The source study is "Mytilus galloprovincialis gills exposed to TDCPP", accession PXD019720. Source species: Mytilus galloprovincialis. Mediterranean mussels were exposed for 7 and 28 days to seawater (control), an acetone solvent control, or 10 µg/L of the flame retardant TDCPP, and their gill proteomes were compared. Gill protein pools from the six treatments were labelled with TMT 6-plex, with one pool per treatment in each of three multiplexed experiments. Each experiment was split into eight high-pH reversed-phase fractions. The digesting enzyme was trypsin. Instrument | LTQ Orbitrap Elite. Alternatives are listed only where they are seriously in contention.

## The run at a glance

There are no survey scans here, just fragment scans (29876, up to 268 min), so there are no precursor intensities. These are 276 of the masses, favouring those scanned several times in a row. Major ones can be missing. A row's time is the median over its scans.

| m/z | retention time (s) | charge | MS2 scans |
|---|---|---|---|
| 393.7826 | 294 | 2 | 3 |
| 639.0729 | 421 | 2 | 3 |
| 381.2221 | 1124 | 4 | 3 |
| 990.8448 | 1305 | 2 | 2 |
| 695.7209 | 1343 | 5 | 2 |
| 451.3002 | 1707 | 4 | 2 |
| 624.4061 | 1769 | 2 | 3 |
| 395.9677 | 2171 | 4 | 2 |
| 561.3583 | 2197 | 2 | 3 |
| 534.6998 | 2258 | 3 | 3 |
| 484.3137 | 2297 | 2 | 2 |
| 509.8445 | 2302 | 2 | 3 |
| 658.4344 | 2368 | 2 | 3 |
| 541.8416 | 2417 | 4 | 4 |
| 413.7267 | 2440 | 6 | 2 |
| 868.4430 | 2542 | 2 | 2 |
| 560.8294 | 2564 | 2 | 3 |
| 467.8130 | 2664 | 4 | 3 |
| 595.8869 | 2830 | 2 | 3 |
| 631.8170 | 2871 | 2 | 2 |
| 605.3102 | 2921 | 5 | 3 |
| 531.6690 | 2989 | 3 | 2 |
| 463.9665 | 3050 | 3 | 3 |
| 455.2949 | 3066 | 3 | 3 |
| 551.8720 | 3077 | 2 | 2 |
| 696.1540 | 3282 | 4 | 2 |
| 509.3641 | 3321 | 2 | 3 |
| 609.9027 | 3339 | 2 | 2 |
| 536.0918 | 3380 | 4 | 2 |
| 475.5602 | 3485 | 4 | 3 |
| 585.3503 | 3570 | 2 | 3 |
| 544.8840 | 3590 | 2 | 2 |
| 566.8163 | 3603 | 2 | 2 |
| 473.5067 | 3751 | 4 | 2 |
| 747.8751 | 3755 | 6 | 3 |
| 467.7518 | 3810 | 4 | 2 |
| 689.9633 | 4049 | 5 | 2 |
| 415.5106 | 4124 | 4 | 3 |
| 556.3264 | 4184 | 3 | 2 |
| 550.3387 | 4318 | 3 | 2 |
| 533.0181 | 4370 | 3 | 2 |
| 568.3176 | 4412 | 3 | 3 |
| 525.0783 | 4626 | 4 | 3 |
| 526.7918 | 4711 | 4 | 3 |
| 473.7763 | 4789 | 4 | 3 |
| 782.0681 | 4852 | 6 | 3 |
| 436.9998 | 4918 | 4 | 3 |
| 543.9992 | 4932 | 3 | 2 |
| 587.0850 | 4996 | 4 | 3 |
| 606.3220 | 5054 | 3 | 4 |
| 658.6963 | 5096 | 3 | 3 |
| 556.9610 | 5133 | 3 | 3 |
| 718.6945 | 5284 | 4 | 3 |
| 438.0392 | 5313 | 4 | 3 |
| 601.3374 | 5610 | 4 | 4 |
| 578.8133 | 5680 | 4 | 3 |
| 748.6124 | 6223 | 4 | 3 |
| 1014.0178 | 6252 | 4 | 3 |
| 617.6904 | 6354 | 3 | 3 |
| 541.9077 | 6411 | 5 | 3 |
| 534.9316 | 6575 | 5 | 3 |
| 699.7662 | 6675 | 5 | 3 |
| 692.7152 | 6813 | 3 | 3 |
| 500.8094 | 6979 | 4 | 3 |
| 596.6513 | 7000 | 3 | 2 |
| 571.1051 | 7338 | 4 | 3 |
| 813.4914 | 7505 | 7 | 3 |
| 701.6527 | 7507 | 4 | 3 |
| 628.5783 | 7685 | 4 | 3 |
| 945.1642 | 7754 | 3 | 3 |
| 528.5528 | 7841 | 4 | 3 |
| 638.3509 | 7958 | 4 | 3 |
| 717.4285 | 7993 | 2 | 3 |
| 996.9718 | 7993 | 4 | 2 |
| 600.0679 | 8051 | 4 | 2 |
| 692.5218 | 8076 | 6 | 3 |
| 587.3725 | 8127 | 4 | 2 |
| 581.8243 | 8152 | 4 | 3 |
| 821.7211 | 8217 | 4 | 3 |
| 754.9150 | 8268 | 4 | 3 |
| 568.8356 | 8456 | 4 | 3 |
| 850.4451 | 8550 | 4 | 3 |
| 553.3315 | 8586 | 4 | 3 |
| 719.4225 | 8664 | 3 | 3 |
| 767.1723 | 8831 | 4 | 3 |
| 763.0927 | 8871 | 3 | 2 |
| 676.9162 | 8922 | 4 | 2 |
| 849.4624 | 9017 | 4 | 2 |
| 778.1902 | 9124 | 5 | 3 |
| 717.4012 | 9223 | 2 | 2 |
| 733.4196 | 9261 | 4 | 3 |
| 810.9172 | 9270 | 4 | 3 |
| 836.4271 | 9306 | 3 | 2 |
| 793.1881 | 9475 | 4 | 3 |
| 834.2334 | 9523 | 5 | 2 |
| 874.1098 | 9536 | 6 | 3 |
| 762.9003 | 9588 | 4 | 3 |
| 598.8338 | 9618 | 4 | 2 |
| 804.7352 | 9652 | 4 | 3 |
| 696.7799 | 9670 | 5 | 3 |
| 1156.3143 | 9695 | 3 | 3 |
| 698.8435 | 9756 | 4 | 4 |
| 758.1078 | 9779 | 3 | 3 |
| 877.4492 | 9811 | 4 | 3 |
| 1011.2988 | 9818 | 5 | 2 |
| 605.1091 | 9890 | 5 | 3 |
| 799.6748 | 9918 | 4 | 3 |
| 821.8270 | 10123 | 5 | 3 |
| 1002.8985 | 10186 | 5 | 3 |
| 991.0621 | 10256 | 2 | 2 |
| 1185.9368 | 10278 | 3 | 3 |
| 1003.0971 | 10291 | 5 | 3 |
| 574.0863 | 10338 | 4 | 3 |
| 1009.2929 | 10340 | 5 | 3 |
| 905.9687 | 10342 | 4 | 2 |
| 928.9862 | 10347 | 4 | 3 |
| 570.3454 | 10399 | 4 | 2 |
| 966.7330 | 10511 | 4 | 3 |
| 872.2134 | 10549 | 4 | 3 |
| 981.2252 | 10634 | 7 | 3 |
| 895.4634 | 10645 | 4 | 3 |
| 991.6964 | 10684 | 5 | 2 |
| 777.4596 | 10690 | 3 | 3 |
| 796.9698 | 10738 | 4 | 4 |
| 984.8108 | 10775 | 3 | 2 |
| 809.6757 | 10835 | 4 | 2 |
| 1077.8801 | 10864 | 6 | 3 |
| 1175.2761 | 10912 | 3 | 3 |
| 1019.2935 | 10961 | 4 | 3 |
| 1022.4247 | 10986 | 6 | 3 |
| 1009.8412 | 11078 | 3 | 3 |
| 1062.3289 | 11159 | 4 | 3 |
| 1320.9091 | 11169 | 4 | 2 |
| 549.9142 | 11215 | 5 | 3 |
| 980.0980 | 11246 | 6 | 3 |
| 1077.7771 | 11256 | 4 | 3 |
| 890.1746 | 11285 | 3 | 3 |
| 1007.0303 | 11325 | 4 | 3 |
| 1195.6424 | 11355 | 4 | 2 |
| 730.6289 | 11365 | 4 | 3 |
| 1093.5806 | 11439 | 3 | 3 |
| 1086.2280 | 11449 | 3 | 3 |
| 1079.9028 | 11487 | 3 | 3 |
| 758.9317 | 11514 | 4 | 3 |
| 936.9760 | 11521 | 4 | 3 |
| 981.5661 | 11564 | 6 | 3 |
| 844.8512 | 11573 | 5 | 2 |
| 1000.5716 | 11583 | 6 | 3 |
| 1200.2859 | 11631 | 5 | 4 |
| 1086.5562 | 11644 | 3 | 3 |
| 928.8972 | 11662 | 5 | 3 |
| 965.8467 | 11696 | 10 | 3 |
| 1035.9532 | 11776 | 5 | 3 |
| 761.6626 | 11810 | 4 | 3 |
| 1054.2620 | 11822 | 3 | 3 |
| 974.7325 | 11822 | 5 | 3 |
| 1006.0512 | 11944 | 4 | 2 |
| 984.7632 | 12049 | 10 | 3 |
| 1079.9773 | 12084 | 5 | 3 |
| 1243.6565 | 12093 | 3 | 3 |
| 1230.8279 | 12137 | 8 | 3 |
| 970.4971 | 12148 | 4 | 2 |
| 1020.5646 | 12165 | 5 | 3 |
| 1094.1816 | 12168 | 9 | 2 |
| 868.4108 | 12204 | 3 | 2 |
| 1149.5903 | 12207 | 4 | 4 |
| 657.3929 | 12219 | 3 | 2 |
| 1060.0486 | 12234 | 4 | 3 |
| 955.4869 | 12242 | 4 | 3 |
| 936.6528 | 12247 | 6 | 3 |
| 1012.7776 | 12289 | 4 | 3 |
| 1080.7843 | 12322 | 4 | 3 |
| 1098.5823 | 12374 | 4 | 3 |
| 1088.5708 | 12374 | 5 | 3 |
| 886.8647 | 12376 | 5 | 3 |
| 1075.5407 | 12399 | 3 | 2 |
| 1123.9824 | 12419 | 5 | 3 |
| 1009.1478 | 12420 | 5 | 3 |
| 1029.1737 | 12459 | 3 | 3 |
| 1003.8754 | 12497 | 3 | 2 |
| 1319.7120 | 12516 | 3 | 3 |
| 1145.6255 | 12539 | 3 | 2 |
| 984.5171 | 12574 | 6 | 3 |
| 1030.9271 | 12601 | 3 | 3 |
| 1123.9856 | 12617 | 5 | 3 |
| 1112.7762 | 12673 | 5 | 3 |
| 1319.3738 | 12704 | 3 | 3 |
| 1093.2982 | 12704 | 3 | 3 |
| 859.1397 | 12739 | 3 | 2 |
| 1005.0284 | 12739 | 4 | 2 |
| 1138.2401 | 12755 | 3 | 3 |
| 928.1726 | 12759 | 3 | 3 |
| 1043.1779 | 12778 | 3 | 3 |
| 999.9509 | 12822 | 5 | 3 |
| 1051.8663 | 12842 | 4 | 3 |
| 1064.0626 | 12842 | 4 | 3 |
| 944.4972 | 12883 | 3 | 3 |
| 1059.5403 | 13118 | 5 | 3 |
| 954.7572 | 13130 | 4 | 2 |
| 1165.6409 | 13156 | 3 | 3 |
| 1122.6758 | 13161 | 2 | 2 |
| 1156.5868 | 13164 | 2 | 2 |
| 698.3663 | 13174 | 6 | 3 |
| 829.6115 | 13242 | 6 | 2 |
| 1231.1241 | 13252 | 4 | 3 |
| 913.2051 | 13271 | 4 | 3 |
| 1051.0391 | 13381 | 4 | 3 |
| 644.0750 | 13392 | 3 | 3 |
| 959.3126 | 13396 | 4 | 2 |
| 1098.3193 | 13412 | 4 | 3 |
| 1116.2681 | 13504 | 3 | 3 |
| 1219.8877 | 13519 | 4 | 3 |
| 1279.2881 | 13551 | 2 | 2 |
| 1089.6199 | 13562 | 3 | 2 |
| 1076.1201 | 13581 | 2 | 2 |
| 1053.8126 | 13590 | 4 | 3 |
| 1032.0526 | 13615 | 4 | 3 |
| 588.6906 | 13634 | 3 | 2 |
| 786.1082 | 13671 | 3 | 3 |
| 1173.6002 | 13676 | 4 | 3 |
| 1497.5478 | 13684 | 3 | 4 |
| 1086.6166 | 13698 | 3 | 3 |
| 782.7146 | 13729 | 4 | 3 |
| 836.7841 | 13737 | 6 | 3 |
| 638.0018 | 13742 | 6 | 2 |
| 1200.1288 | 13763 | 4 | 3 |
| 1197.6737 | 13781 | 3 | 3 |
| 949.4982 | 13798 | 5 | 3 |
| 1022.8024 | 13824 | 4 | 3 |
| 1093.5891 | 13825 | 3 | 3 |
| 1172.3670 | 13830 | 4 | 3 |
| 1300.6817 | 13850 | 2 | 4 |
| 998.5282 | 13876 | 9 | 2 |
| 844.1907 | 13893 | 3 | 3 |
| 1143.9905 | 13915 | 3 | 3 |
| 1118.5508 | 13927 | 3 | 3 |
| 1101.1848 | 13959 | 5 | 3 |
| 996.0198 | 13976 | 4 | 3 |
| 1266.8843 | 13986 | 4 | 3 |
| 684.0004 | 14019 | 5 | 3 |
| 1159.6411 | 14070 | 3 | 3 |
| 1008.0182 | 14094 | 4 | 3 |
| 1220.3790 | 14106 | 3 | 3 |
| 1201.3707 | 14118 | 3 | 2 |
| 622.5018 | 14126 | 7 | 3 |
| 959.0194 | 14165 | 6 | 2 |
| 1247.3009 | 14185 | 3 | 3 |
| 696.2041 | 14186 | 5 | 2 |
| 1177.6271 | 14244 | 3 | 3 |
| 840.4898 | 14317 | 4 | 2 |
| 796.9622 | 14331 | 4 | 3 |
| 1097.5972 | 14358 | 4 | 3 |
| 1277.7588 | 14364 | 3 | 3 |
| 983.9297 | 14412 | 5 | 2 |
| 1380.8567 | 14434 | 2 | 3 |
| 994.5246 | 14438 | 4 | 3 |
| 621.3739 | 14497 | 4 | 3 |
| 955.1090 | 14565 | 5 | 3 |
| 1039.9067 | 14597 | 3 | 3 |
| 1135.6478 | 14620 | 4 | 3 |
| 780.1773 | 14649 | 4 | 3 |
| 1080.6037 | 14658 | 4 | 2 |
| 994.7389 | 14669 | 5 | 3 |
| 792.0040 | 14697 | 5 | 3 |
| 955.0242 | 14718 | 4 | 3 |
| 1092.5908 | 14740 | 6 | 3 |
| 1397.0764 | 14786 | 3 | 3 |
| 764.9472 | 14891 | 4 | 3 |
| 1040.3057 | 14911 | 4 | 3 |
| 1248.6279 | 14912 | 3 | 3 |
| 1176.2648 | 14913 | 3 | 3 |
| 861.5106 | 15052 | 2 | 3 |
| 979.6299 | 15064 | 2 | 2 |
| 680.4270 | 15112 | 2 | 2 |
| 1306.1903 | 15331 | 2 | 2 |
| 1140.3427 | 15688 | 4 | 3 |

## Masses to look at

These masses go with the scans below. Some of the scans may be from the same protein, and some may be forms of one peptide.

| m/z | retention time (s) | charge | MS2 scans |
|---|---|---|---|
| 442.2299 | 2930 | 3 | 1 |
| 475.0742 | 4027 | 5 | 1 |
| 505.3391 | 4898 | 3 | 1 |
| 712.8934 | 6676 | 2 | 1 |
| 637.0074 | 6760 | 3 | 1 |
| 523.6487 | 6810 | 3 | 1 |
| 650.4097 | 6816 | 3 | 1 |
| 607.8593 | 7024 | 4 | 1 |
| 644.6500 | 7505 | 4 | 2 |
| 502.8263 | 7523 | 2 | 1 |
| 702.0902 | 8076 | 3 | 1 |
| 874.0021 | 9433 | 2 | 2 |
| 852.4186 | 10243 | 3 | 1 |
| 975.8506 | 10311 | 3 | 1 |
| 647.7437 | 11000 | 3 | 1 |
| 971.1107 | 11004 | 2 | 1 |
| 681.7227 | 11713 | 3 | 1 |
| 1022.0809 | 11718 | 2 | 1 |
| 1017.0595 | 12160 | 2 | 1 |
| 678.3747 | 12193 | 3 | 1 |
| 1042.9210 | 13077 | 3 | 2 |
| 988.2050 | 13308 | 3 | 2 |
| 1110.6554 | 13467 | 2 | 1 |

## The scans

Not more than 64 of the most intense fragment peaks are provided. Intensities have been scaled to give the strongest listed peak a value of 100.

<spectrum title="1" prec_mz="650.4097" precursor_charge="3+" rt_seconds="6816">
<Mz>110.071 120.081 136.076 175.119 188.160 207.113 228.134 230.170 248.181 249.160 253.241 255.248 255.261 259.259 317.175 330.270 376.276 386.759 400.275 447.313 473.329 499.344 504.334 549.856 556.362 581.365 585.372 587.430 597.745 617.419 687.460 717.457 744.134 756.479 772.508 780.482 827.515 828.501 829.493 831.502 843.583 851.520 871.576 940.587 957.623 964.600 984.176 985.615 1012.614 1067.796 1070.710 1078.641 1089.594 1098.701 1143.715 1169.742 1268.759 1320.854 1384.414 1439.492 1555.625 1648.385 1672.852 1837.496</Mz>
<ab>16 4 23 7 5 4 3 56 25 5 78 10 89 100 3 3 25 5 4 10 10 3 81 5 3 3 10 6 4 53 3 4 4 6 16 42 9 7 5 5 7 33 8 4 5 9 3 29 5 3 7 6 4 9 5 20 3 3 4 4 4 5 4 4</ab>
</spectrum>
Annotated peaks: 504.334 = y3; 230.170 = whole tag; 617.419 = y4; 780.482 = y5; 851.520 = y6; 985.615 = b5; 376.276 = y1; 136.076 = immonium Y; 1169.742 = b7; 772.508 = b3; 447.313 = y2; 585.372 = b7++; 964.600 = y7; 1098.701 = b6; 871.576 = b4; 843.583 = a4; 1070.710 = a6; 1078.641 = y8; 587.430 = b1; 549.856 = b6++; 957.623 = a5; 386.759 = b3++; 228.134 = int. NL
Proposed sequence: (+229.16)-K(+229.16)ANVNLAYLGAK(+229.16)
Match confidence: strong, 90%

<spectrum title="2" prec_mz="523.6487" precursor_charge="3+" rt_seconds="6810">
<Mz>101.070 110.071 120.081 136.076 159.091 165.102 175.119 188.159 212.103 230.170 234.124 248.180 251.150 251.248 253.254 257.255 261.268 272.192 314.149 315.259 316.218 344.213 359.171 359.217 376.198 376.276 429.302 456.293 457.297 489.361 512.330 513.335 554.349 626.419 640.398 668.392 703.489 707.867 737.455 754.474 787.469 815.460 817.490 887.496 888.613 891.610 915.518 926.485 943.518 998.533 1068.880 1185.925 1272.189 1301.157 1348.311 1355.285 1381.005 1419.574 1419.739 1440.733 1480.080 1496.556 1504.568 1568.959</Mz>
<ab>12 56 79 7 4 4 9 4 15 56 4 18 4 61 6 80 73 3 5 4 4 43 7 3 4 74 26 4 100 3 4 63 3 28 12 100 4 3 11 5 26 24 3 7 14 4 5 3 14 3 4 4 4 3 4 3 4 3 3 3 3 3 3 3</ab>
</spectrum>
Annotated peaks: 668.392 = b4; 457.297 = b2; 120.081 = immonium F; 376.276 = y1; 513.335 = y2; 230.170 = whole tag; 110.071 = immonium H; 344.213 = b1; 626.419 = y3; 787.469 = a5; 429.302 = a2; 815.460 = b5; 212.103 = int. PN; 943.518 = b6; 640.398 = a4; 101.070 = immonium Q; 737.455 = y4-NH3; 359.171 = int. PNF; 915.518 = a6; 754.474 = y4; 251.150 = int. LH; 316.218 = a1; 554.349 = b3; 926.485 = b6-NH3
Proposed sequence: (+229.16)-NLPNFQLHK(+229.16)
Match confidence: very strong, 99%
Source protein: Malate dehydrogenase, cytoplasmic (MGAL_10B021662, A0A8B6C578)

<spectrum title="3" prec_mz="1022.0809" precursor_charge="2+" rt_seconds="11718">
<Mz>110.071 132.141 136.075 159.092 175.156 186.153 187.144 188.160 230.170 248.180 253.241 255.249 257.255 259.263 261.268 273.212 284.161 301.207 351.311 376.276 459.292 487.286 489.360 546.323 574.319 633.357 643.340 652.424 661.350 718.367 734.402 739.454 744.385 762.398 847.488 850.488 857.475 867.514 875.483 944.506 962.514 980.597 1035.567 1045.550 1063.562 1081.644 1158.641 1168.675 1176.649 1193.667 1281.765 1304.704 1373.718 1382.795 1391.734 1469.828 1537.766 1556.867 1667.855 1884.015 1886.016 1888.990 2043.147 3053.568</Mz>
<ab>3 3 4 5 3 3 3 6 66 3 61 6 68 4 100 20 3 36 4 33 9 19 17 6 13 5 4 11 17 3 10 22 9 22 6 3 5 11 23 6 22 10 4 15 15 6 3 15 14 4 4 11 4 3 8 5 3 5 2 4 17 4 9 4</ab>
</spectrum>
Annotated peaks: 230.170 = whole tag; 301.207 = b1; 376.276 = y1; 875.483 = b6; 762.398 = b5; 739.454 = y4; 962.514 = b7; 273.212 = a1; 487.286 = b2; 661.350 = b4; 489.360 = y2; 1063.562 = b8; 1168.675 = y8; 1045.550 = b8-H2O; 1176.649 = b9; 574.319 = b3; 1304.704 = b10; 867.514 = y5; 652.424 = y3; 734.402 = a5; 980.597 = y6; 744.385 = b5-H2O; 2043.147 = prec; 459.292 = a2; 1391.734 = b11; 944.506 = b7-H2O; 546.323 = a3; 1081.644 = y7; 847.488 = a6; 857.475 = b6-H2O; 159.092 = immonium W; 633.357 = a4; 1556.867 = y12; 1469.828 = y11; 1035.567 = a8; 1373.718 = b11-H2O; 1281.765 = y9; 643.340 = b4-H2O; 136.075 = immonium Y; 1158.641 = b9-H2O; 850.488 = y5-NH3; 1537.766 = b12-NH3
Proposed sequence: (+229.16)-AWSSTLSTLQSYIK(+229.16)
Match confidence: very strong, 99%
Source protein: Adenylyl cyclase-associated protein (MGAL_10B040903, A0A8B6D2D4)

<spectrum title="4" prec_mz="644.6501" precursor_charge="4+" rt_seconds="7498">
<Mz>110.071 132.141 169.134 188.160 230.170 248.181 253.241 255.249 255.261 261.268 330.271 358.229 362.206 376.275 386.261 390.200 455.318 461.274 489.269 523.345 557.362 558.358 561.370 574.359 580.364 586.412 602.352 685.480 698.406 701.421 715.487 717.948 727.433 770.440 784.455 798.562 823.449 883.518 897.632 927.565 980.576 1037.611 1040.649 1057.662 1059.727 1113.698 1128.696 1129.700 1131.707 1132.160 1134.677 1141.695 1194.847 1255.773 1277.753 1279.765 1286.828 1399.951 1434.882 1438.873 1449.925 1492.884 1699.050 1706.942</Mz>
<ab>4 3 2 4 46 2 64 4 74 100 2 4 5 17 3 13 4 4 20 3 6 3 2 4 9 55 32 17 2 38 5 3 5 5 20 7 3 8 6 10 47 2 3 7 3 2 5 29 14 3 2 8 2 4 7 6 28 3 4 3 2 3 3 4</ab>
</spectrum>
Annotated peaks: 980.576 = y7; 230.170 = whole tag; 784.455 = y5; 376.275 = y1; 927.565 = b5; 580.364 = y3; 883.518 = y6; 1141.695 = b7; 715.487 = b3; 727.433 = y4; 1434.882 = y9; 358.229 = b2; 1040.649 = b6; 523.345 = y2; 717.948 = y9++; 1113.698 = a7
Proposed sequence: (+229.16)-GAK(+229.16)PDITPK(+229.16)PVGFGFK(+229.16)
Match confidence: very strong, 99%
Source protein: Lymphocyte cytosolic protein 2 (MGAL_10B042320, A0A8B6F2K2)

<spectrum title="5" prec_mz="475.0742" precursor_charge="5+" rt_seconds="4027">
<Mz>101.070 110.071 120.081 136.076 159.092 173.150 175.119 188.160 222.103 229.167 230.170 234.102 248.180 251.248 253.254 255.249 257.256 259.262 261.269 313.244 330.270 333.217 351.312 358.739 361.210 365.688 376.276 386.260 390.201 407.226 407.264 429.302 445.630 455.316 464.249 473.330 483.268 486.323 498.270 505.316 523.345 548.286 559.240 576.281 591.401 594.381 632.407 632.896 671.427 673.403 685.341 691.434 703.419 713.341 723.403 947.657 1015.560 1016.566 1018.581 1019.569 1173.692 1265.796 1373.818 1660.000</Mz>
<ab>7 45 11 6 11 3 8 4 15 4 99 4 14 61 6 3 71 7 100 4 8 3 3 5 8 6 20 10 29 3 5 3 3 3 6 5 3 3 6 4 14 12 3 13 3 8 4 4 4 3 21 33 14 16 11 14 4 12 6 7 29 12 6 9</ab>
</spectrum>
Annotated peaks: 230.170 = whole tag; 110.071 = immonium H; 691.434 = y4; 1173.692 = y8; 390.201 = b1; 685.341 = a3; 376.276 = y1; 713.341 = b3; 523.345 = y2; 576.281 = b2; 548.286 = a2; 159.092 = immonium W; 120.081 = immonium F; 594.381 = y3; 101.070 = immonium Q; 483.268 = int. PTQR
Proposed sequence: (+229.16)-C(+57.02)WHQK(+229.16)PTQRPAFK(+229.16)
Match confidence: very strong, 99%
Source protein: Receptor-interacting serine/threonine-protein kinase 1 (MGAL_10B040088, A0A8B6D6Q9)

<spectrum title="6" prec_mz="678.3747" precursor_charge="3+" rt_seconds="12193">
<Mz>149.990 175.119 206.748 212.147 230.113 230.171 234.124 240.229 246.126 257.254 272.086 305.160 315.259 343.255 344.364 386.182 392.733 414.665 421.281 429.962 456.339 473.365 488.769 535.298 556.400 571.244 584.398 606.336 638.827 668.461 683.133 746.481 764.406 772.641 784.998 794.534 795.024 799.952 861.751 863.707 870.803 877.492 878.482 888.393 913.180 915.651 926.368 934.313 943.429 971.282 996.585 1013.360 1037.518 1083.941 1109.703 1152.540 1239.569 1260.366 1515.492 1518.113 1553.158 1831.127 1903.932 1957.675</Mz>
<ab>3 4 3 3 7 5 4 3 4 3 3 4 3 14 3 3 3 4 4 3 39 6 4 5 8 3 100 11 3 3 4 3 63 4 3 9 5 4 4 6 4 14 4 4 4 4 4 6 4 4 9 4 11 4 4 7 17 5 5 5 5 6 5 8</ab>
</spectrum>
Annotated peaks: 584.398 = b3; 764.406 = y7; 456.339 = b2; 1239.569 = y11; 877.492 = y8; 343.255 = b1; 1037.518 = y9; 606.336 = y5; 996.585 = b7; 794.534 = b5; 556.400 = a3; 1152.540 = y10; 230.113 = int. SAA; 535.298 = y4; 230.171 = whole tag; 175.119 = y1; 305.160 = y2-NH3; 315.259 = a1
Proposed sequence: (+229.16)-LLQPLSDC(+57.02)ISAAVNFR
Match confidence: very strong, 99%
Source protein: Adenylyl cyclase-associated protein (MGAL_10B040903, A0A8B6D2D4)

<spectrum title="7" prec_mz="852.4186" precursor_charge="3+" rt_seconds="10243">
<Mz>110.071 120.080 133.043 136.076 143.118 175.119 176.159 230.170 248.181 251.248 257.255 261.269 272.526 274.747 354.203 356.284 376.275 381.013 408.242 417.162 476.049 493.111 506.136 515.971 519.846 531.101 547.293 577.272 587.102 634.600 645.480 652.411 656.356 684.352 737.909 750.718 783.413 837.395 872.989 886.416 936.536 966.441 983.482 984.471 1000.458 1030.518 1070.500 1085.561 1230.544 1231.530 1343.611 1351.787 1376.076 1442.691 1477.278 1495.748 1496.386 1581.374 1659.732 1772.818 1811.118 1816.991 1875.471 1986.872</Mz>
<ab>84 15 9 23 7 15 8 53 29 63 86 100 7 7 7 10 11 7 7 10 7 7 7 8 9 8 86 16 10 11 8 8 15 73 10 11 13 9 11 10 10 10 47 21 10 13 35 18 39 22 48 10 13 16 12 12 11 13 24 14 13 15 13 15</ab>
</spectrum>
Annotated peaks: 547.293 = b3; 110.071 = immonium H; 684.352 = b4; 230.170 = whole tag; 1343.611 = y11; 983.482 = y8; 1230.544 = y10; 1070.500 = y9; 1659.732 = y14; 1442.691 = y12; 656.356 = a4; 120.080 = immonium F; 175.119 = y1; 1772.818 = y15; 783.413 = b5; 966.441 = y8-NH3; 886.416 = y7; 133.043 = immonium C(cam)
Proposed sequence: (+229.16)-STEHVLGC(+57.02)VLC(+57.02)SPGC(+57.02)FSLFR
Match confidence: very strong, 98%
Source protein: Chitin synthase (MGAL_10B070611, A0A8B6FB78)

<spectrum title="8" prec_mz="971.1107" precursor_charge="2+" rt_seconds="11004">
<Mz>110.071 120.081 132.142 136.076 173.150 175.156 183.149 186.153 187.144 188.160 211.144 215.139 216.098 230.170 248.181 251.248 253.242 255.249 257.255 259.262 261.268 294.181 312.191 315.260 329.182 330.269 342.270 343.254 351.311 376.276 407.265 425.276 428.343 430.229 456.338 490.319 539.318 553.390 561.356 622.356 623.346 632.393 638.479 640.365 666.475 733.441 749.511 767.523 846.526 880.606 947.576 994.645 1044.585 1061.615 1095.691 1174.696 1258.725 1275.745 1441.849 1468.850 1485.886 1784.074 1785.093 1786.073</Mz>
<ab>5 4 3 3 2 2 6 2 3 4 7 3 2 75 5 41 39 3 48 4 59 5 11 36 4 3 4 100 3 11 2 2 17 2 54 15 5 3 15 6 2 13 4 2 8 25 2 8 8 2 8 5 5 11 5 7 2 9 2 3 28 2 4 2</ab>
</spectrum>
Annotated peaks: 343.254 = b1; 230.170 = whole tag; 456.338 = b2; 315.260 = a1; 1485.886 = y12; 733.441 = y5; 428.343 = a2; 561.356 = y3; 490.319 = y2; 632.393 = y4; 376.276 = y1; 312.191 = int. PIT; 1061.615 = y8; 1275.745 = y10; 947.576 = y7; 846.526 = y6; 767.523 = b5; 666.475 = b4; 1174.696 = y9; 211.144 = int. IP; 183.149 = int. IP-CO; 994.645 = b7; 539.318 = int. PITLN; 1044.585 = y8-NH3; 1095.691 = b8; 294.181 = int. PIT-H2O; 329.182 = int. TLN; 638.479 = a4; 553.390 = b3; 215.139 = int. IT; 1468.850 = y12-NH3; 187.144 = int. IT-CO; 880.606 = b6; 640.365 = int. PITLNT; 749.511 = b5-H2O; 1258.725 = y10-NH3; 216.098 = int. NT; 425.276 = int. IPIT; 430.229 = int. TLNT
Proposed sequence: (+229.16)-LIPITLNTITAANK(+229.16)
Match confidence: very strong, 99%
Source protein: Electron transfer flavoprotein subunit alpha (MGAL_10B018844, A0A8B6GN87)

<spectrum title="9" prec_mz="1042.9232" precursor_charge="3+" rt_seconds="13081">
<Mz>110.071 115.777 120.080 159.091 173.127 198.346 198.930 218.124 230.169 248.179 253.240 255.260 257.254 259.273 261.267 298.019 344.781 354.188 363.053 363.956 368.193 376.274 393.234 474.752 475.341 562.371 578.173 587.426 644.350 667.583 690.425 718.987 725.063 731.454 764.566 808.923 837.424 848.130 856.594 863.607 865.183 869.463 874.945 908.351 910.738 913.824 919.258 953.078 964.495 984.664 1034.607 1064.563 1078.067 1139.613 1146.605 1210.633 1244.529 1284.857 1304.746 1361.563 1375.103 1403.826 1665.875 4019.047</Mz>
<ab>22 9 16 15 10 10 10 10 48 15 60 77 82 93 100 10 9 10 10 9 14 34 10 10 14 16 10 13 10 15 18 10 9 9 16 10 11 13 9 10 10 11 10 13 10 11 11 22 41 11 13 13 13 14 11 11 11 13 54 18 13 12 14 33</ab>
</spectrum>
Annotated peaks: 1304.746 = b8; 230.169 = whole tag; 964.495 = y6; 376.274 = y1; 690.425 = y4; 120.080 = immonium F; 562.371 = y3; 475.341 = y2; 587.426 = b1; 1403.826 = b9; 1210.633 = y8; 856.594 = b4
Proposed sequence: (+229.16)-K(+229.16)VGIAFDDVLASLEFVNC(+57.02)QSVK(+229.16)
Match confidence: strong, 90%
Source protein: Adenylyl cyclase-associated protein (MGAL_10B040903, A0A8B6D2D4)

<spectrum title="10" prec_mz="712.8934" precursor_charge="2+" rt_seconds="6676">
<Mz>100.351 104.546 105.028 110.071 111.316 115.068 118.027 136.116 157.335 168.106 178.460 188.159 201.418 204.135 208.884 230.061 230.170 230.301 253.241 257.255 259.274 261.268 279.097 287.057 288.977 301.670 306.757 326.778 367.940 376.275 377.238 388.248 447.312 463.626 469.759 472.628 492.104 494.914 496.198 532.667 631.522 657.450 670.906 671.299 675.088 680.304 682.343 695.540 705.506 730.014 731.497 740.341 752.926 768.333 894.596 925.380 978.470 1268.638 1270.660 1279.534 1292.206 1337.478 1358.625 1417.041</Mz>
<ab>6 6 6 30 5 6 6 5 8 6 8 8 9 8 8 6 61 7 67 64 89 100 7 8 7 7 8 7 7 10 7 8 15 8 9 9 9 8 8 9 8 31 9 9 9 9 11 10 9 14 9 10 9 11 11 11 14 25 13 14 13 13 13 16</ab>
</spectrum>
Annotated peaks: 230.170 = whole tag; 657.450 = y4; 447.312 = y2; 978.470 = b6; 768.333 = b4; 740.341 = a4; 376.275 = y1; 377.238 = b1
Proposed sequence: (+229.16)-FAC(+57.02)C(+57.02)PLAK(+229.16)
Match confidence: strong, 90%
Source protein: a variant or close relative of Granulins domain-containing protein (MGAL_10B073416, A0A8B6EV71)

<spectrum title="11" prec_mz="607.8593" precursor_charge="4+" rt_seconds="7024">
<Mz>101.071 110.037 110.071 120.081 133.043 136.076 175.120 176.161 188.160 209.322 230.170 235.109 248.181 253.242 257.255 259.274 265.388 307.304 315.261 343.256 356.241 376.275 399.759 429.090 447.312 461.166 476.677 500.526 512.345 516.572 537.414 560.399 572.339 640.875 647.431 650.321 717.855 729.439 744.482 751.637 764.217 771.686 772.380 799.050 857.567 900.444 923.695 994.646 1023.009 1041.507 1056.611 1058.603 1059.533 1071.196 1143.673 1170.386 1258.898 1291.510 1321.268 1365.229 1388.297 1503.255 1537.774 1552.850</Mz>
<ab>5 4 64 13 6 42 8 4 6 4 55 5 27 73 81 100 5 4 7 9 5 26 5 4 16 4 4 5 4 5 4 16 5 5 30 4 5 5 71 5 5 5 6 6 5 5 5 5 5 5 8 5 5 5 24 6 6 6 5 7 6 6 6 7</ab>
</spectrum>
Annotated peaks: 744.482 = y5; 110.071 = immonium H; 230.170 = whole tag; 136.076 = immonium Y; 647.431 = y4; 376.275 = y1; 1143.673 = b6; 447.312 = y2; 560.399 = y3; 343.256 = b1; 315.261 = a1; 101.071 = immonium Q; 572.339 = b6++; 640.875 = b7++; 857.567 = y6
Proposed sequence: (+229.16)-LK(+229.16)QEADHYQLPSLAK(+229.16)
Match confidence: very strong, 99%
Source protein: BTB domain-containing protein (MGAL_10B046751, A0A8B6D188)

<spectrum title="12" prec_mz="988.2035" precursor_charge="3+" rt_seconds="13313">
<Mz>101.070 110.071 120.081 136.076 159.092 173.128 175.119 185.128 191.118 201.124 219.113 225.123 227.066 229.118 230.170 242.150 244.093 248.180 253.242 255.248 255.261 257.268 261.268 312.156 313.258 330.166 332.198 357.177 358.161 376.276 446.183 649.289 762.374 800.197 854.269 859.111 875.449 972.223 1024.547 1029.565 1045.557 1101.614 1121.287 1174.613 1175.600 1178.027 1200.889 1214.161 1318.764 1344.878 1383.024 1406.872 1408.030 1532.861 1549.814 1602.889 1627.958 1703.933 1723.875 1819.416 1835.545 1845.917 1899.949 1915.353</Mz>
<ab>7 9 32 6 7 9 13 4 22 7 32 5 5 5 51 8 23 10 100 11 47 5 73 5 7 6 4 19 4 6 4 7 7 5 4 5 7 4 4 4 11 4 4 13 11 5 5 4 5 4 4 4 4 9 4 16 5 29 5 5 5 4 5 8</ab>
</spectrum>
Annotated peaks: 230.170 = whole tag; 120.081 = immonium F; 219.113 = b2; 1703.933 = y12; 191.118 = a2; 357.177 = int. IQD; 1602.889 = y11; 175.119 = y1; 1174.613 = y9; 1045.557 = y8; 875.449 = y6; 762.374 = y5; 649.289 = y4; 159.092 = immonium W; 101.070 = immonium Q; 330.166 = int. DIT; 312.156 = int. DIT-H2O; 332.198 = b3; 446.183 = y3-NH3; 358.161 = int. VEE; 1029.565 = y15-NH3++
Proposed sequence: FAIQDITVEELTAK(+229.16)EGLLLWC(+57.02)QR
Match confidence: strong, 90%
Source protein: Calponin-homology (CH) domain-containing protein (MGAL_10B042695, A0A8B6EA34)

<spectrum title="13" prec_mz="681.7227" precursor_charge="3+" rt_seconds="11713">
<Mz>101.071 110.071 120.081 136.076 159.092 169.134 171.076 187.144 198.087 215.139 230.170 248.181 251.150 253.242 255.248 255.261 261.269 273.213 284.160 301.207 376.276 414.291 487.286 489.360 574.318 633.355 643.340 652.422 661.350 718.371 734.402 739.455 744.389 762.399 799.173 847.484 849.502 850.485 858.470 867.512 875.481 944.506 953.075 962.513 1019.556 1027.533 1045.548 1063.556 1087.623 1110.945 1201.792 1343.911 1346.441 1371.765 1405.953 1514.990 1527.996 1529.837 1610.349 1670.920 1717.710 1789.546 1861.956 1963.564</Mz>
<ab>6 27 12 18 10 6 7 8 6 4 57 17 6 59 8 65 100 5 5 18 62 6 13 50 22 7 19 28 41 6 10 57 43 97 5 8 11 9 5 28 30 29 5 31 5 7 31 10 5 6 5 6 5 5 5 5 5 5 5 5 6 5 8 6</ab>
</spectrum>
Same neutral mass as scan 3, in a different charge state and at about the same time. Shared peaks include that scan's b6, b7, b8, y1, y2, y3, y4 and y5.
Annotated peaks: 762.399 = b5; 376.276 = y1; 230.170 = whole tag; 739.455 = y4; 489.360 = y2; 744.389 = b5-H2O; 661.350 = b4; 962.513 = b7; 1045.548 = b8-H2O; 875.481 = b6; 944.506 = b7-H2O; 652.422 = y3; 867.512 = y5; 574.318 = b3; 643.340 = b4-H2O; 136.076 = immonium Y; 301.207 = b1; 487.286 = b2; 849.502 = y5-H2O; 159.092 = immonium W; 1063.556 = b8; 734.402 = a5; 850.485 = y5-NH3; 187.144 = int. TL-CO; 847.484 = a6; 633.355 = a4; 101.071 = immonium Q; 273.213 = a1; 215.139 = int. TL
Proposed sequence: (+229.16)-AWSSTLSTLQSYIK(+229.16)
Match confidence: very strong, 99%
Source protein: Adenylyl cyclase-associated protein (MGAL_10B040903, A0A8B6D2D4)

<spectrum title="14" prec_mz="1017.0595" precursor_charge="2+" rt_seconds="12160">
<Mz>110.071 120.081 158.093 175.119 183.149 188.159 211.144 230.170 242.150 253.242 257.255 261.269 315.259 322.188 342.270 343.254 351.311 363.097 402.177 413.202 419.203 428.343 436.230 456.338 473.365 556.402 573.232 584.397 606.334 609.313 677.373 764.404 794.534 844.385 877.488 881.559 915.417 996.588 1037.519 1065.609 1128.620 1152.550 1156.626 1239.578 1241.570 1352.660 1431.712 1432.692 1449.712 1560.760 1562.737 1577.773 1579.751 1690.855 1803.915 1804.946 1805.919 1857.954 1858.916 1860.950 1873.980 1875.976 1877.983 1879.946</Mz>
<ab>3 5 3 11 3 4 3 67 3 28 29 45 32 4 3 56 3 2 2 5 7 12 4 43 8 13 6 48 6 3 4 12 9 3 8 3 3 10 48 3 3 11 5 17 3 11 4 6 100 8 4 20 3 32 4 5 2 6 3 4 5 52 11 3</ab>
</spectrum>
The same neutral mass as scan 6, in a different charge state. The peaks in common include that scan's b7, y1, y5, y7, y8, y9, y10 and y11.
Annotated peaks: 1449.712 = y13; 230.170 = whole tag; 343.254 = b1; 1037.519 = y9; 584.397 = b3; 456.338 = b2; 1690.855 = y15; 315.259 = a1; 1577.773 = y14; 1239.578 = y11; 556.402 = a3; 764.404 = y7; 428.343 = a2; 1352.660 = y12; 175.119 = y1; 1152.550 = y10; 996.588 = b7; 794.534 = b5; 877.488 = y8; 419.203 = y3-NH3; 1432.692 = y13-NH3; 606.334 = y5; 573.232 = int. PLSDC(+57.02); 1156.626 = b8; 120.081 = immonium F; 413.202 = int. PLSD; 436.230 = y3; 677.373 = y6; 1431.712 = y13-H2O; 322.188 = y2; 1128.620 = a8; 881.559 = b6; 242.150 = int. LQ; 183.149 = int. PL-CO; 211.144 = int. PL; 158.093 = y1-NH3; 363.097 = int. SDC(+57.02)
Proposed sequence: (+229.16)-LLQPLSDC(+57.02)ISAAVNFR
Match confidence: very strong, 99%
Source protein: Adenylyl cyclase-associated protein (MGAL_10B040903, A0A8B6D2D4)

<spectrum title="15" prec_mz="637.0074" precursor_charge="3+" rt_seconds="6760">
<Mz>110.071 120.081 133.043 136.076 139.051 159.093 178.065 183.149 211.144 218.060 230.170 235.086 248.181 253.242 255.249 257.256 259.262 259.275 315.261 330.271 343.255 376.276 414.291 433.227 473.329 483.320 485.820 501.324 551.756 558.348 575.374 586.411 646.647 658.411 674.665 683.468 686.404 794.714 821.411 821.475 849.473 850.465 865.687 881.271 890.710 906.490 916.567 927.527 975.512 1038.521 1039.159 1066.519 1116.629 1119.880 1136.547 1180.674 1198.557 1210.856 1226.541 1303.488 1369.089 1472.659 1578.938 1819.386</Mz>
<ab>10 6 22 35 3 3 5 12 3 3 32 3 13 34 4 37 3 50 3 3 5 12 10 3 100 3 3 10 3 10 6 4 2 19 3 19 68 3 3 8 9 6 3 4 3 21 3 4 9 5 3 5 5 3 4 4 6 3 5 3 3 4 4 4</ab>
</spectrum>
Annotated peaks: 473.329 = y2; 686.404 = b5; 136.076 = immonium Y; 230.170 = whole tag; 133.043 = immonium C(cam); 906.490 = b7; 683.468 = y4; 658.411 = a5; 376.276 = y1; 183.149 = int. PI-CO; 558.348 = b4; 501.324 = b3; 414.291 = b2; 849.473 = b6; 821.475 = a6; 1198.557 = a9; 1038.521 = a8; 1066.519 = b8; 1226.541 = b9; 343.255 = b1; 586.411 = y3; 315.261 = a1; 218.060 = int. GC(+57.02); 211.144 = int. PI
Proposed sequence: (+229.16)-LASGQYGC(+57.02)C(+57.02)PIPK(+229.16)
Match confidence: very strong, 99%
Source protein: Granulins domain-containing protein (MGAL_10B073416, A0A8B6EV71)

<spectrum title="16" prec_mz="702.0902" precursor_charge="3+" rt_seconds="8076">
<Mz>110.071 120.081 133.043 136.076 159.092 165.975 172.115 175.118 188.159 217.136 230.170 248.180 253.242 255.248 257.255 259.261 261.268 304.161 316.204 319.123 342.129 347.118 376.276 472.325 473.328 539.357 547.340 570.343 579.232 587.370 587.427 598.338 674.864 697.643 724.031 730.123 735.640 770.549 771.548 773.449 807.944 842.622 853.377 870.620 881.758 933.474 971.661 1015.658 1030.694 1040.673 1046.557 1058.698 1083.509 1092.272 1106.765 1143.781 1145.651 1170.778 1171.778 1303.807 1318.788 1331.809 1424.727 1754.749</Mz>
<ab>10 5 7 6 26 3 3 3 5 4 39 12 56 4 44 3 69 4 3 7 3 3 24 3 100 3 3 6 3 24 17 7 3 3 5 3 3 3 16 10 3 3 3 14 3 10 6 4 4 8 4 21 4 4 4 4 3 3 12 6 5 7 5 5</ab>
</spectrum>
Annotated peaks: 473.328 = y2; 230.170 = whole tag; 159.092 = immonium W; 376.276 = y1; 587.370 = y3; 1058.698 = b6; 587.427 = b1; 771.548 = b3; 870.620 = b4; 1171.778 = b7; 933.474 = y5; 773.449 = y4; 1040.673 = b6-H2O; 133.043 = immonium C(cam); 1331.809 = b8; 319.123 = int. C(+57.02)W-CO; 570.343 = y3-NH3; 1303.807 = a8; 971.661 = b5; 1030.694 = a6; 1046.557 = y6; 1143.781 = a7; 842.622 = a4; 347.118 = int. C(+57.02)W
Proposed sequence: (+229.16)-K(+229.16)LAVTSLC(+57.02)WNPK(+229.16)
Match confidence: very strong, 99%
Source protein: Dynein intermediate chain 1, axonemal (MGAL_10B006669, A0A8B6GJK9)

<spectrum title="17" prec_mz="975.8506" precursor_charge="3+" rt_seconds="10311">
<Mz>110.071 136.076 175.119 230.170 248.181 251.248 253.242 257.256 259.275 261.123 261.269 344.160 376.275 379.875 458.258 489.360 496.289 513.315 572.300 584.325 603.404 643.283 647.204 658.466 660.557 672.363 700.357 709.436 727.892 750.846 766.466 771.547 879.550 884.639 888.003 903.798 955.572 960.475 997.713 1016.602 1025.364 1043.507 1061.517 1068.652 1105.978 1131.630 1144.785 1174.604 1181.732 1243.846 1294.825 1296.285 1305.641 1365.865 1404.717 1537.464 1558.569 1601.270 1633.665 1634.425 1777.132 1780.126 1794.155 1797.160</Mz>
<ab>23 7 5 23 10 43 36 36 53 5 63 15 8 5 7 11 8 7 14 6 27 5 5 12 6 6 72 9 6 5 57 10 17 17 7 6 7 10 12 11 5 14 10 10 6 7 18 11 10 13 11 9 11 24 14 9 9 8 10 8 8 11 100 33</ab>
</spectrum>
Annotated peaks: 700.357 = b5; 766.466 = y4; 603.404 = y3; 230.170 = whole tag; 110.071 = immonium H; 879.550 = y5; 1043.507 = b8-H2O; 572.300 = b4; 1404.717 = b11; 489.360 = y2; 1174.604 = b9; 1016.602 = y6; 1305.641 = b10; 960.475 = b7; 1061.517 = b8; 376.275 = y1; 136.076 = immonium Y; 458.258 = b3; 1131.630 = y7; 672.363 = a5
Proposed sequence: (+229.16)-GGNNQPYTLMVLYNDHIYNLK(+229.16)
Match confidence: very strong, 99%
Source protein: Lymphocyte cytosolic protein 2 (MGAL_10B042320, A0A8B6F2K2)
Looks chimeric with: (+229.16)-K(+229.16)AIIIFVPVPQLR [z=2] - 175.119 = y1; 513.315 = y4; 658.466 = b2; 709.436 = y6; 771.547 = b3; 884.639 = b4; 955.572 = y8; 997.713 = b5; 1068.652 = y9; 1144.785 = b6; 1181.732 = y10; 1243.846 = b7; 1294.825 = y11; 1365.865 = y12

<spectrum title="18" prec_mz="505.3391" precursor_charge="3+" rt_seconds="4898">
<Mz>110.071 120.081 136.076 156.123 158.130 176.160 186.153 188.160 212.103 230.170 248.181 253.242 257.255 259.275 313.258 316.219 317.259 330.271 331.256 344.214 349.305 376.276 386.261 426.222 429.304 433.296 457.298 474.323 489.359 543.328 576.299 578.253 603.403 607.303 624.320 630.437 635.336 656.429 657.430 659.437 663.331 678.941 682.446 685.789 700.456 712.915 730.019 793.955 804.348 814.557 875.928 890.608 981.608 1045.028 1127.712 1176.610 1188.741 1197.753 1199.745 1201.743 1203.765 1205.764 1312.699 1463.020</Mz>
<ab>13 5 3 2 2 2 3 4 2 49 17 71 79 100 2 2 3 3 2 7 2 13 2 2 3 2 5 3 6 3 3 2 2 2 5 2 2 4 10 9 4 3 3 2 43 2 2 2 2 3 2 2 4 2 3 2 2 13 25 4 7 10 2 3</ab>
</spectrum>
Annotated peaks: 230.170 = whole tag; 700.456 = y4; 376.276 = y1; 344.214 = b1; 489.359 = y2; 457.298 = b2; 429.304 = a2; 814.557 = b3; 682.446 = y4-H2O; 603.403 = y3; 316.219 = a1
Proposed sequence: (+229.16)-NLK(+229.16)PNLK(+229.16)
Match confidence: strong, 90%
Source protein: Uncharacterized protein (MGAL_10B081404, A0A8B6EUJ0)

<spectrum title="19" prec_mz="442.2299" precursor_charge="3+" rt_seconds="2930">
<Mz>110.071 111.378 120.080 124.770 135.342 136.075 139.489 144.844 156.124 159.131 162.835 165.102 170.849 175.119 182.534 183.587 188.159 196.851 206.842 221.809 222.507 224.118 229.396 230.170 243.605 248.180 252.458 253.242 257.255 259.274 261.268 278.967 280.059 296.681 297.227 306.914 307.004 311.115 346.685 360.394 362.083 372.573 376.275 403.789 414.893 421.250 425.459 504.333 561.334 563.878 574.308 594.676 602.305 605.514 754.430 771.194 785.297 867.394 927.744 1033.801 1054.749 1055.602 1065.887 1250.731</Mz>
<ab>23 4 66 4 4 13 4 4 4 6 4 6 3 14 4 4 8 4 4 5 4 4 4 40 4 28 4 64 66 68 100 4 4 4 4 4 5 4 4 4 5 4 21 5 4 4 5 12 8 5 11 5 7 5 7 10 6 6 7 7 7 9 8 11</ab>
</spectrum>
Annotated peaks: none
Proposed sequence: unknown

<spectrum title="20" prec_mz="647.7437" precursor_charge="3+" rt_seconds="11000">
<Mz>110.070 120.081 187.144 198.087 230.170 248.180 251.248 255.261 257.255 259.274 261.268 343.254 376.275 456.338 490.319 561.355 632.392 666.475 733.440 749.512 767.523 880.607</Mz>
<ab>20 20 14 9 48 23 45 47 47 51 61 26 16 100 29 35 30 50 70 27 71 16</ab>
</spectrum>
The same neutral mass as scan 8, in a different charge state and at about the same time. Shared peaks include scan 8's b4, b5, b6, y1, y2, y3, y4 and y5.
Annotated peaks: 456.338 = b2; 767.523 = b5; 733.440 = y5; 666.475 = b4; 230.170 = whole tag; 561.355 = y3; 632.392 = y4; 490.319 = y2; 749.512 = b5-H2O; 343.254 = b1; 880.607 = b6; 376.275 = y1
Proposed sequence: (+229.16)-LIPITLNTITAANK(+229.16)
Match confidence: very strong, 99%
Source protein: Electron transfer flavoprotein subunit alpha (MGAL_10B018844, A0A8B6GN87)

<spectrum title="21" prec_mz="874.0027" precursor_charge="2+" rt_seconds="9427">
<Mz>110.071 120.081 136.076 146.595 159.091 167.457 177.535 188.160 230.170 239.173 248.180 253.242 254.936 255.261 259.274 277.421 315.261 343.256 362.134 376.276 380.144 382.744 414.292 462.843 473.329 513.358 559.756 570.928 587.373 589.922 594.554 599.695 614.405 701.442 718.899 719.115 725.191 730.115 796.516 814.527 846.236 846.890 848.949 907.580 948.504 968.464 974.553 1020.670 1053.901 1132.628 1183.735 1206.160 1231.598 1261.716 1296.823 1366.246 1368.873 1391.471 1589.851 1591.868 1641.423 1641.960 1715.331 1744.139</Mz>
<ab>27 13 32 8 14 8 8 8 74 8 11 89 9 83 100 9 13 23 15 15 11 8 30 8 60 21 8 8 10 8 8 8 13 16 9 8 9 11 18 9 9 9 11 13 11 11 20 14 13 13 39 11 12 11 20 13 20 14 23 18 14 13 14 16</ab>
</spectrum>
Relative to scan 16, this peptide measures about 357.26 Da lighter. Shared peaks include scan 16's y1, y2 and y3. Moved by the same mass: scan 16's b3 to 414.292 (b2 here), b4 to 513.358 (b3 here), b5 to 614.405 (b4 here), b6 to 701.442 (b5 here), b7 to 814.527 (b6 here).
Annotated peaks: 230.170 = whole tag; 473.329 = y2; 414.292 = b2; 343.256 = b1; 513.358 = b3; 974.553 = b7; 796.516 = b6-H2O; 701.442 = b5; 376.276 = y1; 159.091 = immonium W; 315.261 = a1; 614.405 = b4; 587.373 = y3; 814.527 = b6
Proposed sequence: (+229.16)-LAVTSLC(+57.02)WNPK(+229.16)
Match confidence: very strong, 99%
Source protein: Dynein intermediate chain 1, axonemal (MGAL_10B006669, A0A8B6GJK9)

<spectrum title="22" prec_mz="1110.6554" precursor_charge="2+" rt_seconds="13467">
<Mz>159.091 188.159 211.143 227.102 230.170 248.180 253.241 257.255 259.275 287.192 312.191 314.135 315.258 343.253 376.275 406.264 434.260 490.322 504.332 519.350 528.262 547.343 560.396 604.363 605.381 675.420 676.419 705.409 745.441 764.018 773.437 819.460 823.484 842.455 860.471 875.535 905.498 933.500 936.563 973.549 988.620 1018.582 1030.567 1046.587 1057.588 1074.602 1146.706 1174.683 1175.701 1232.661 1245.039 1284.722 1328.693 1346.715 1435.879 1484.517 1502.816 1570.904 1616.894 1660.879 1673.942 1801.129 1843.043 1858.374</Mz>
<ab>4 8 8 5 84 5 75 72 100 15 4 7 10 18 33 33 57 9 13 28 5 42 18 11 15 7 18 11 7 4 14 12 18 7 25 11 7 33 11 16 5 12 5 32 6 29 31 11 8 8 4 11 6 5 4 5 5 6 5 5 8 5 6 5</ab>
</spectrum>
Annotated peaks: 230.170 = whole tag; 434.260 = b2; 547.343 = b3; 376.275 = y1; 406.264 = a2; 1146.706 = y8; 1074.602 = b8; 519.350 = a3; 860.471 = b6; 676.419 = y4; 823.484 = y5; 973.549 = b7; 287.192 = b1; 605.381 = y3; 773.437 = b5; 504.332 = y2; 936.563 = y6; 745.441 = a5; 842.455 = b6-H2O; 314.135 = int. PES; 528.262 = int. PESLT; 312.191 = int. LTP
Proposed sequence: (+229.16)-GFLPESLTPLLFATQK(+229.16)
Match confidence: very strong, 99%
Source protein: Electron transfer flavoprotein subunit alpha (MGAL_10B018844, A0A8B6GN87)
Looks chimeric with: (+229.16)-IFNTNNLWISLDAIK(+229.16) [z=2] - 490.322 = b2; 560.396 = y3; 604.363 = b3; 675.420 = y4; 705.409 = b4; 819.460 = b5; 875.535 = y6; 933.500 = b6; 988.620 = y7; 1046.587 = b7; 1232.661 = b8; 1660.879 = b12

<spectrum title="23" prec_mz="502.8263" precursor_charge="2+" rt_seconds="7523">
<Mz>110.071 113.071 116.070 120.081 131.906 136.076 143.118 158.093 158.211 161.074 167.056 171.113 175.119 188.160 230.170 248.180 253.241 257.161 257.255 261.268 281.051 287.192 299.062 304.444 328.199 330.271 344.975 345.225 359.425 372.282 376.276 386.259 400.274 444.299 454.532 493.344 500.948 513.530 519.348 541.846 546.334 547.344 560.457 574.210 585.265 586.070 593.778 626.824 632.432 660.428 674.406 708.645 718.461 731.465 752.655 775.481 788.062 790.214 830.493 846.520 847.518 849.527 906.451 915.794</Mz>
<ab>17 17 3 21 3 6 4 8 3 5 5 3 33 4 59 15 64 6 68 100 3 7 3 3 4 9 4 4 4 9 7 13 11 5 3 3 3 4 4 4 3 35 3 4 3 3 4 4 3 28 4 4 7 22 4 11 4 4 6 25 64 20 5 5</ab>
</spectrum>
Annotated peaks: 230.170 = whole tag; 547.344 = b3; 175.119 = y1; 660.428 = b4; 731.465 = b5; 120.081 = immonium F; 400.274 = b2; 372.282 = a2; 158.093 = y1-NH3; 287.192 = b1; 718.461 = y6; 257.161 = y2-NH3; 328.199 = y3-NH3; 519.348 = a3; 345.225 = y3; 632.432 = a4
Proposed sequence: (+229.16)-GIFLAVR
Match confidence: very strong, 98%
Source protein: Uncharacterized protein (MGAL_10B081404, A0A8B6EUJ0)

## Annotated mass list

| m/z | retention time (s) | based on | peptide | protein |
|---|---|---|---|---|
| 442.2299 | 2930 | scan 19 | not assigned | - |
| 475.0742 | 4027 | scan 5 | (+229.16)-C(+57.02)WHQK(+229.16)PTQRPAFK(+229.16) | Receptor-interacting serine/threonine-protein kinase 1 (A0A8B6D6Q9) |
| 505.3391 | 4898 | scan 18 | (+229.16)-NLK(+229.16)PNLK(+229.16) | Uncharacterized protein (A0A8B6EUJ0) |
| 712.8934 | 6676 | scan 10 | (+229.16)-FAC(+57.02)C(+57.02)PLAK(+229.16) | a variant or close relative of Granulins domain-containing protein (A0A8B6EV71) |
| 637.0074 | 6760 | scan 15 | (+229.16)-LASGQYGC(+57.02)C(+57.02)PIPK(+229.16) | Granulins domain-containing protein (A0A8B6EV71) |
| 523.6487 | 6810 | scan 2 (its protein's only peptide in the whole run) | (+229.16)-NLPNFQLHK(+229.16) | Malate dehydrogenase, cytoplasmic (A0A8B6C578) (rests on one peptide) |
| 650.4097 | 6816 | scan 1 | (+229.16)-K(+229.16)ANVNLAYLGAK(+229.16) | - |
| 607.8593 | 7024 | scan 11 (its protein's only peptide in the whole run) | (+229.16)-LK(+229.16)QEADHYQLPSLAK(+229.16) | BTB domain-containing protein (A0A8B6D188) (rests on one peptide) |
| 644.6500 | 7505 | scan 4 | (+229.16)-GAK(+229.16)PDITPK(+229.16)PVGFGFK(+229.16) | Lymphocyte cytosolic protein 2 (A0A8B6F2K2) |
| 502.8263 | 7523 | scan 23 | (+229.16)-GIFLAVR | Uncharacterized protein (A0A8B6EUJ0) |
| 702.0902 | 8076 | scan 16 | (+229.16)-K(+229.16)LAVTSLC(+57.02)WNPK(+229.16) | Dynein intermediate chain 1, axonemal (A0A8B6GJK9) |
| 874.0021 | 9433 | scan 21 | (+229.16)-LAVTSLC(+57.02)WNPK(+229.16) | Dynein intermediate chain 1, axonemal (A0A8B6GJK9) |
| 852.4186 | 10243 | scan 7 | (+229.16)-STEHVLGC(+57.02)VLC(+57.02)SPGC(+57.02)FSLFR | Chitin synthase (A0A8B6FB78) |
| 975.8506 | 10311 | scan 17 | (+229.16)-GGNNQPYTLMVLYNDHIYNLK(+229.16) | Lymphocyte cytosolic protein 2 (A0A8B6F2K2) |
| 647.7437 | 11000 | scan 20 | (+229.16)-LIPITLNTITAANK(+229.16) | Electron transfer flavoprotein subunit alpha (A0A8B6GN87) |
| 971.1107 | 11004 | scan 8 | (+229.16)-LIPITLNTITAANK(+229.16) | Electron transfer flavoprotein subunit alpha (A0A8B6GN87) |
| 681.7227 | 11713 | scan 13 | (+229.16)-AWSSTLSTLQSYIK(+229.16) | Adenylyl cyclase-associated protein (A0A8B6D2D4) |
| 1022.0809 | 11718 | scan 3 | (+229.16)-AWSSTLSTLQSYIK(+229.16) | Adenylyl cyclase-associated protein (A0A8B6D2D4) |
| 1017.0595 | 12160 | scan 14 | (+229.16)-LLQPLSDC(+57.02)ISAAVNFR | Adenylyl cyclase-associated protein (A0A8B6D2D4) |
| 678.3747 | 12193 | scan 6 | (+229.16)-LLQPLSDC(+57.02)ISAAVNFR | Adenylyl cyclase-associated protein (A0A8B6D2D4) |
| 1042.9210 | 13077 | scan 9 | (+229.16)-K(+229.16)VGIAFDDVLASLEFVNC(+57.02)QSVK(+229.16) | Adenylyl cyclase-associated protein (A0A8B6D2D4) |
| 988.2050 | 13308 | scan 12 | FAIQDITVEELTAK(+229.16)EGLLLWC(+57.02)QR | Calponin-homology (CH) domain-containing protein (A0A8B6EA34) |
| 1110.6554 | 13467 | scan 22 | (+229.16)-GFLPESLTPLLFATQK(+229.16) | Electron transfer flavoprotein subunit alpha (A0A8B6GN87) |

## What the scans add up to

- Scans 3, 6, 9, 13 and 14: 3 peptides of Adenylyl cyclase-associated protein (MGAL_10B040903, A0A8B6D2D4). These scans cover residues 7-22, 88-101 and 291-312 of its 388 residues.
- Scans 4 and 17: 2 peptides of Lymphocyte cytosolic protein 2 (MGAL_10B042320, A0A8B6F2K2). These scans cover residues 356-371 and 509-529 of its 585 residues.
- Scans 8, 20 and 22: 2 peptides of Electron transfer flavoprotein subunit alpha (MGAL_10B018844, A0A8B6GN87). These scans cover residues 35-48 and 88-103 of its 336 residues.
- Scans 10 and 15: 2 peptides of Granulins domain-containing protein (MGAL_10B073416, A0A8B6EV71) or of its close relatives.
- Scans 16 and 21: 2 peptides of Dynein intermediate chain 1, axonemal (MGAL_10B006669, A0A8B6GJK9). These scans cover residues 328-339 of its 715 residues.
- Scans 18 and 23: 2 peptides of Uncharacterized protein (MGAL_10B081404, A0A8B6EUJ0). These scans cover residues 99-105 and 288-294 of its 403 residues.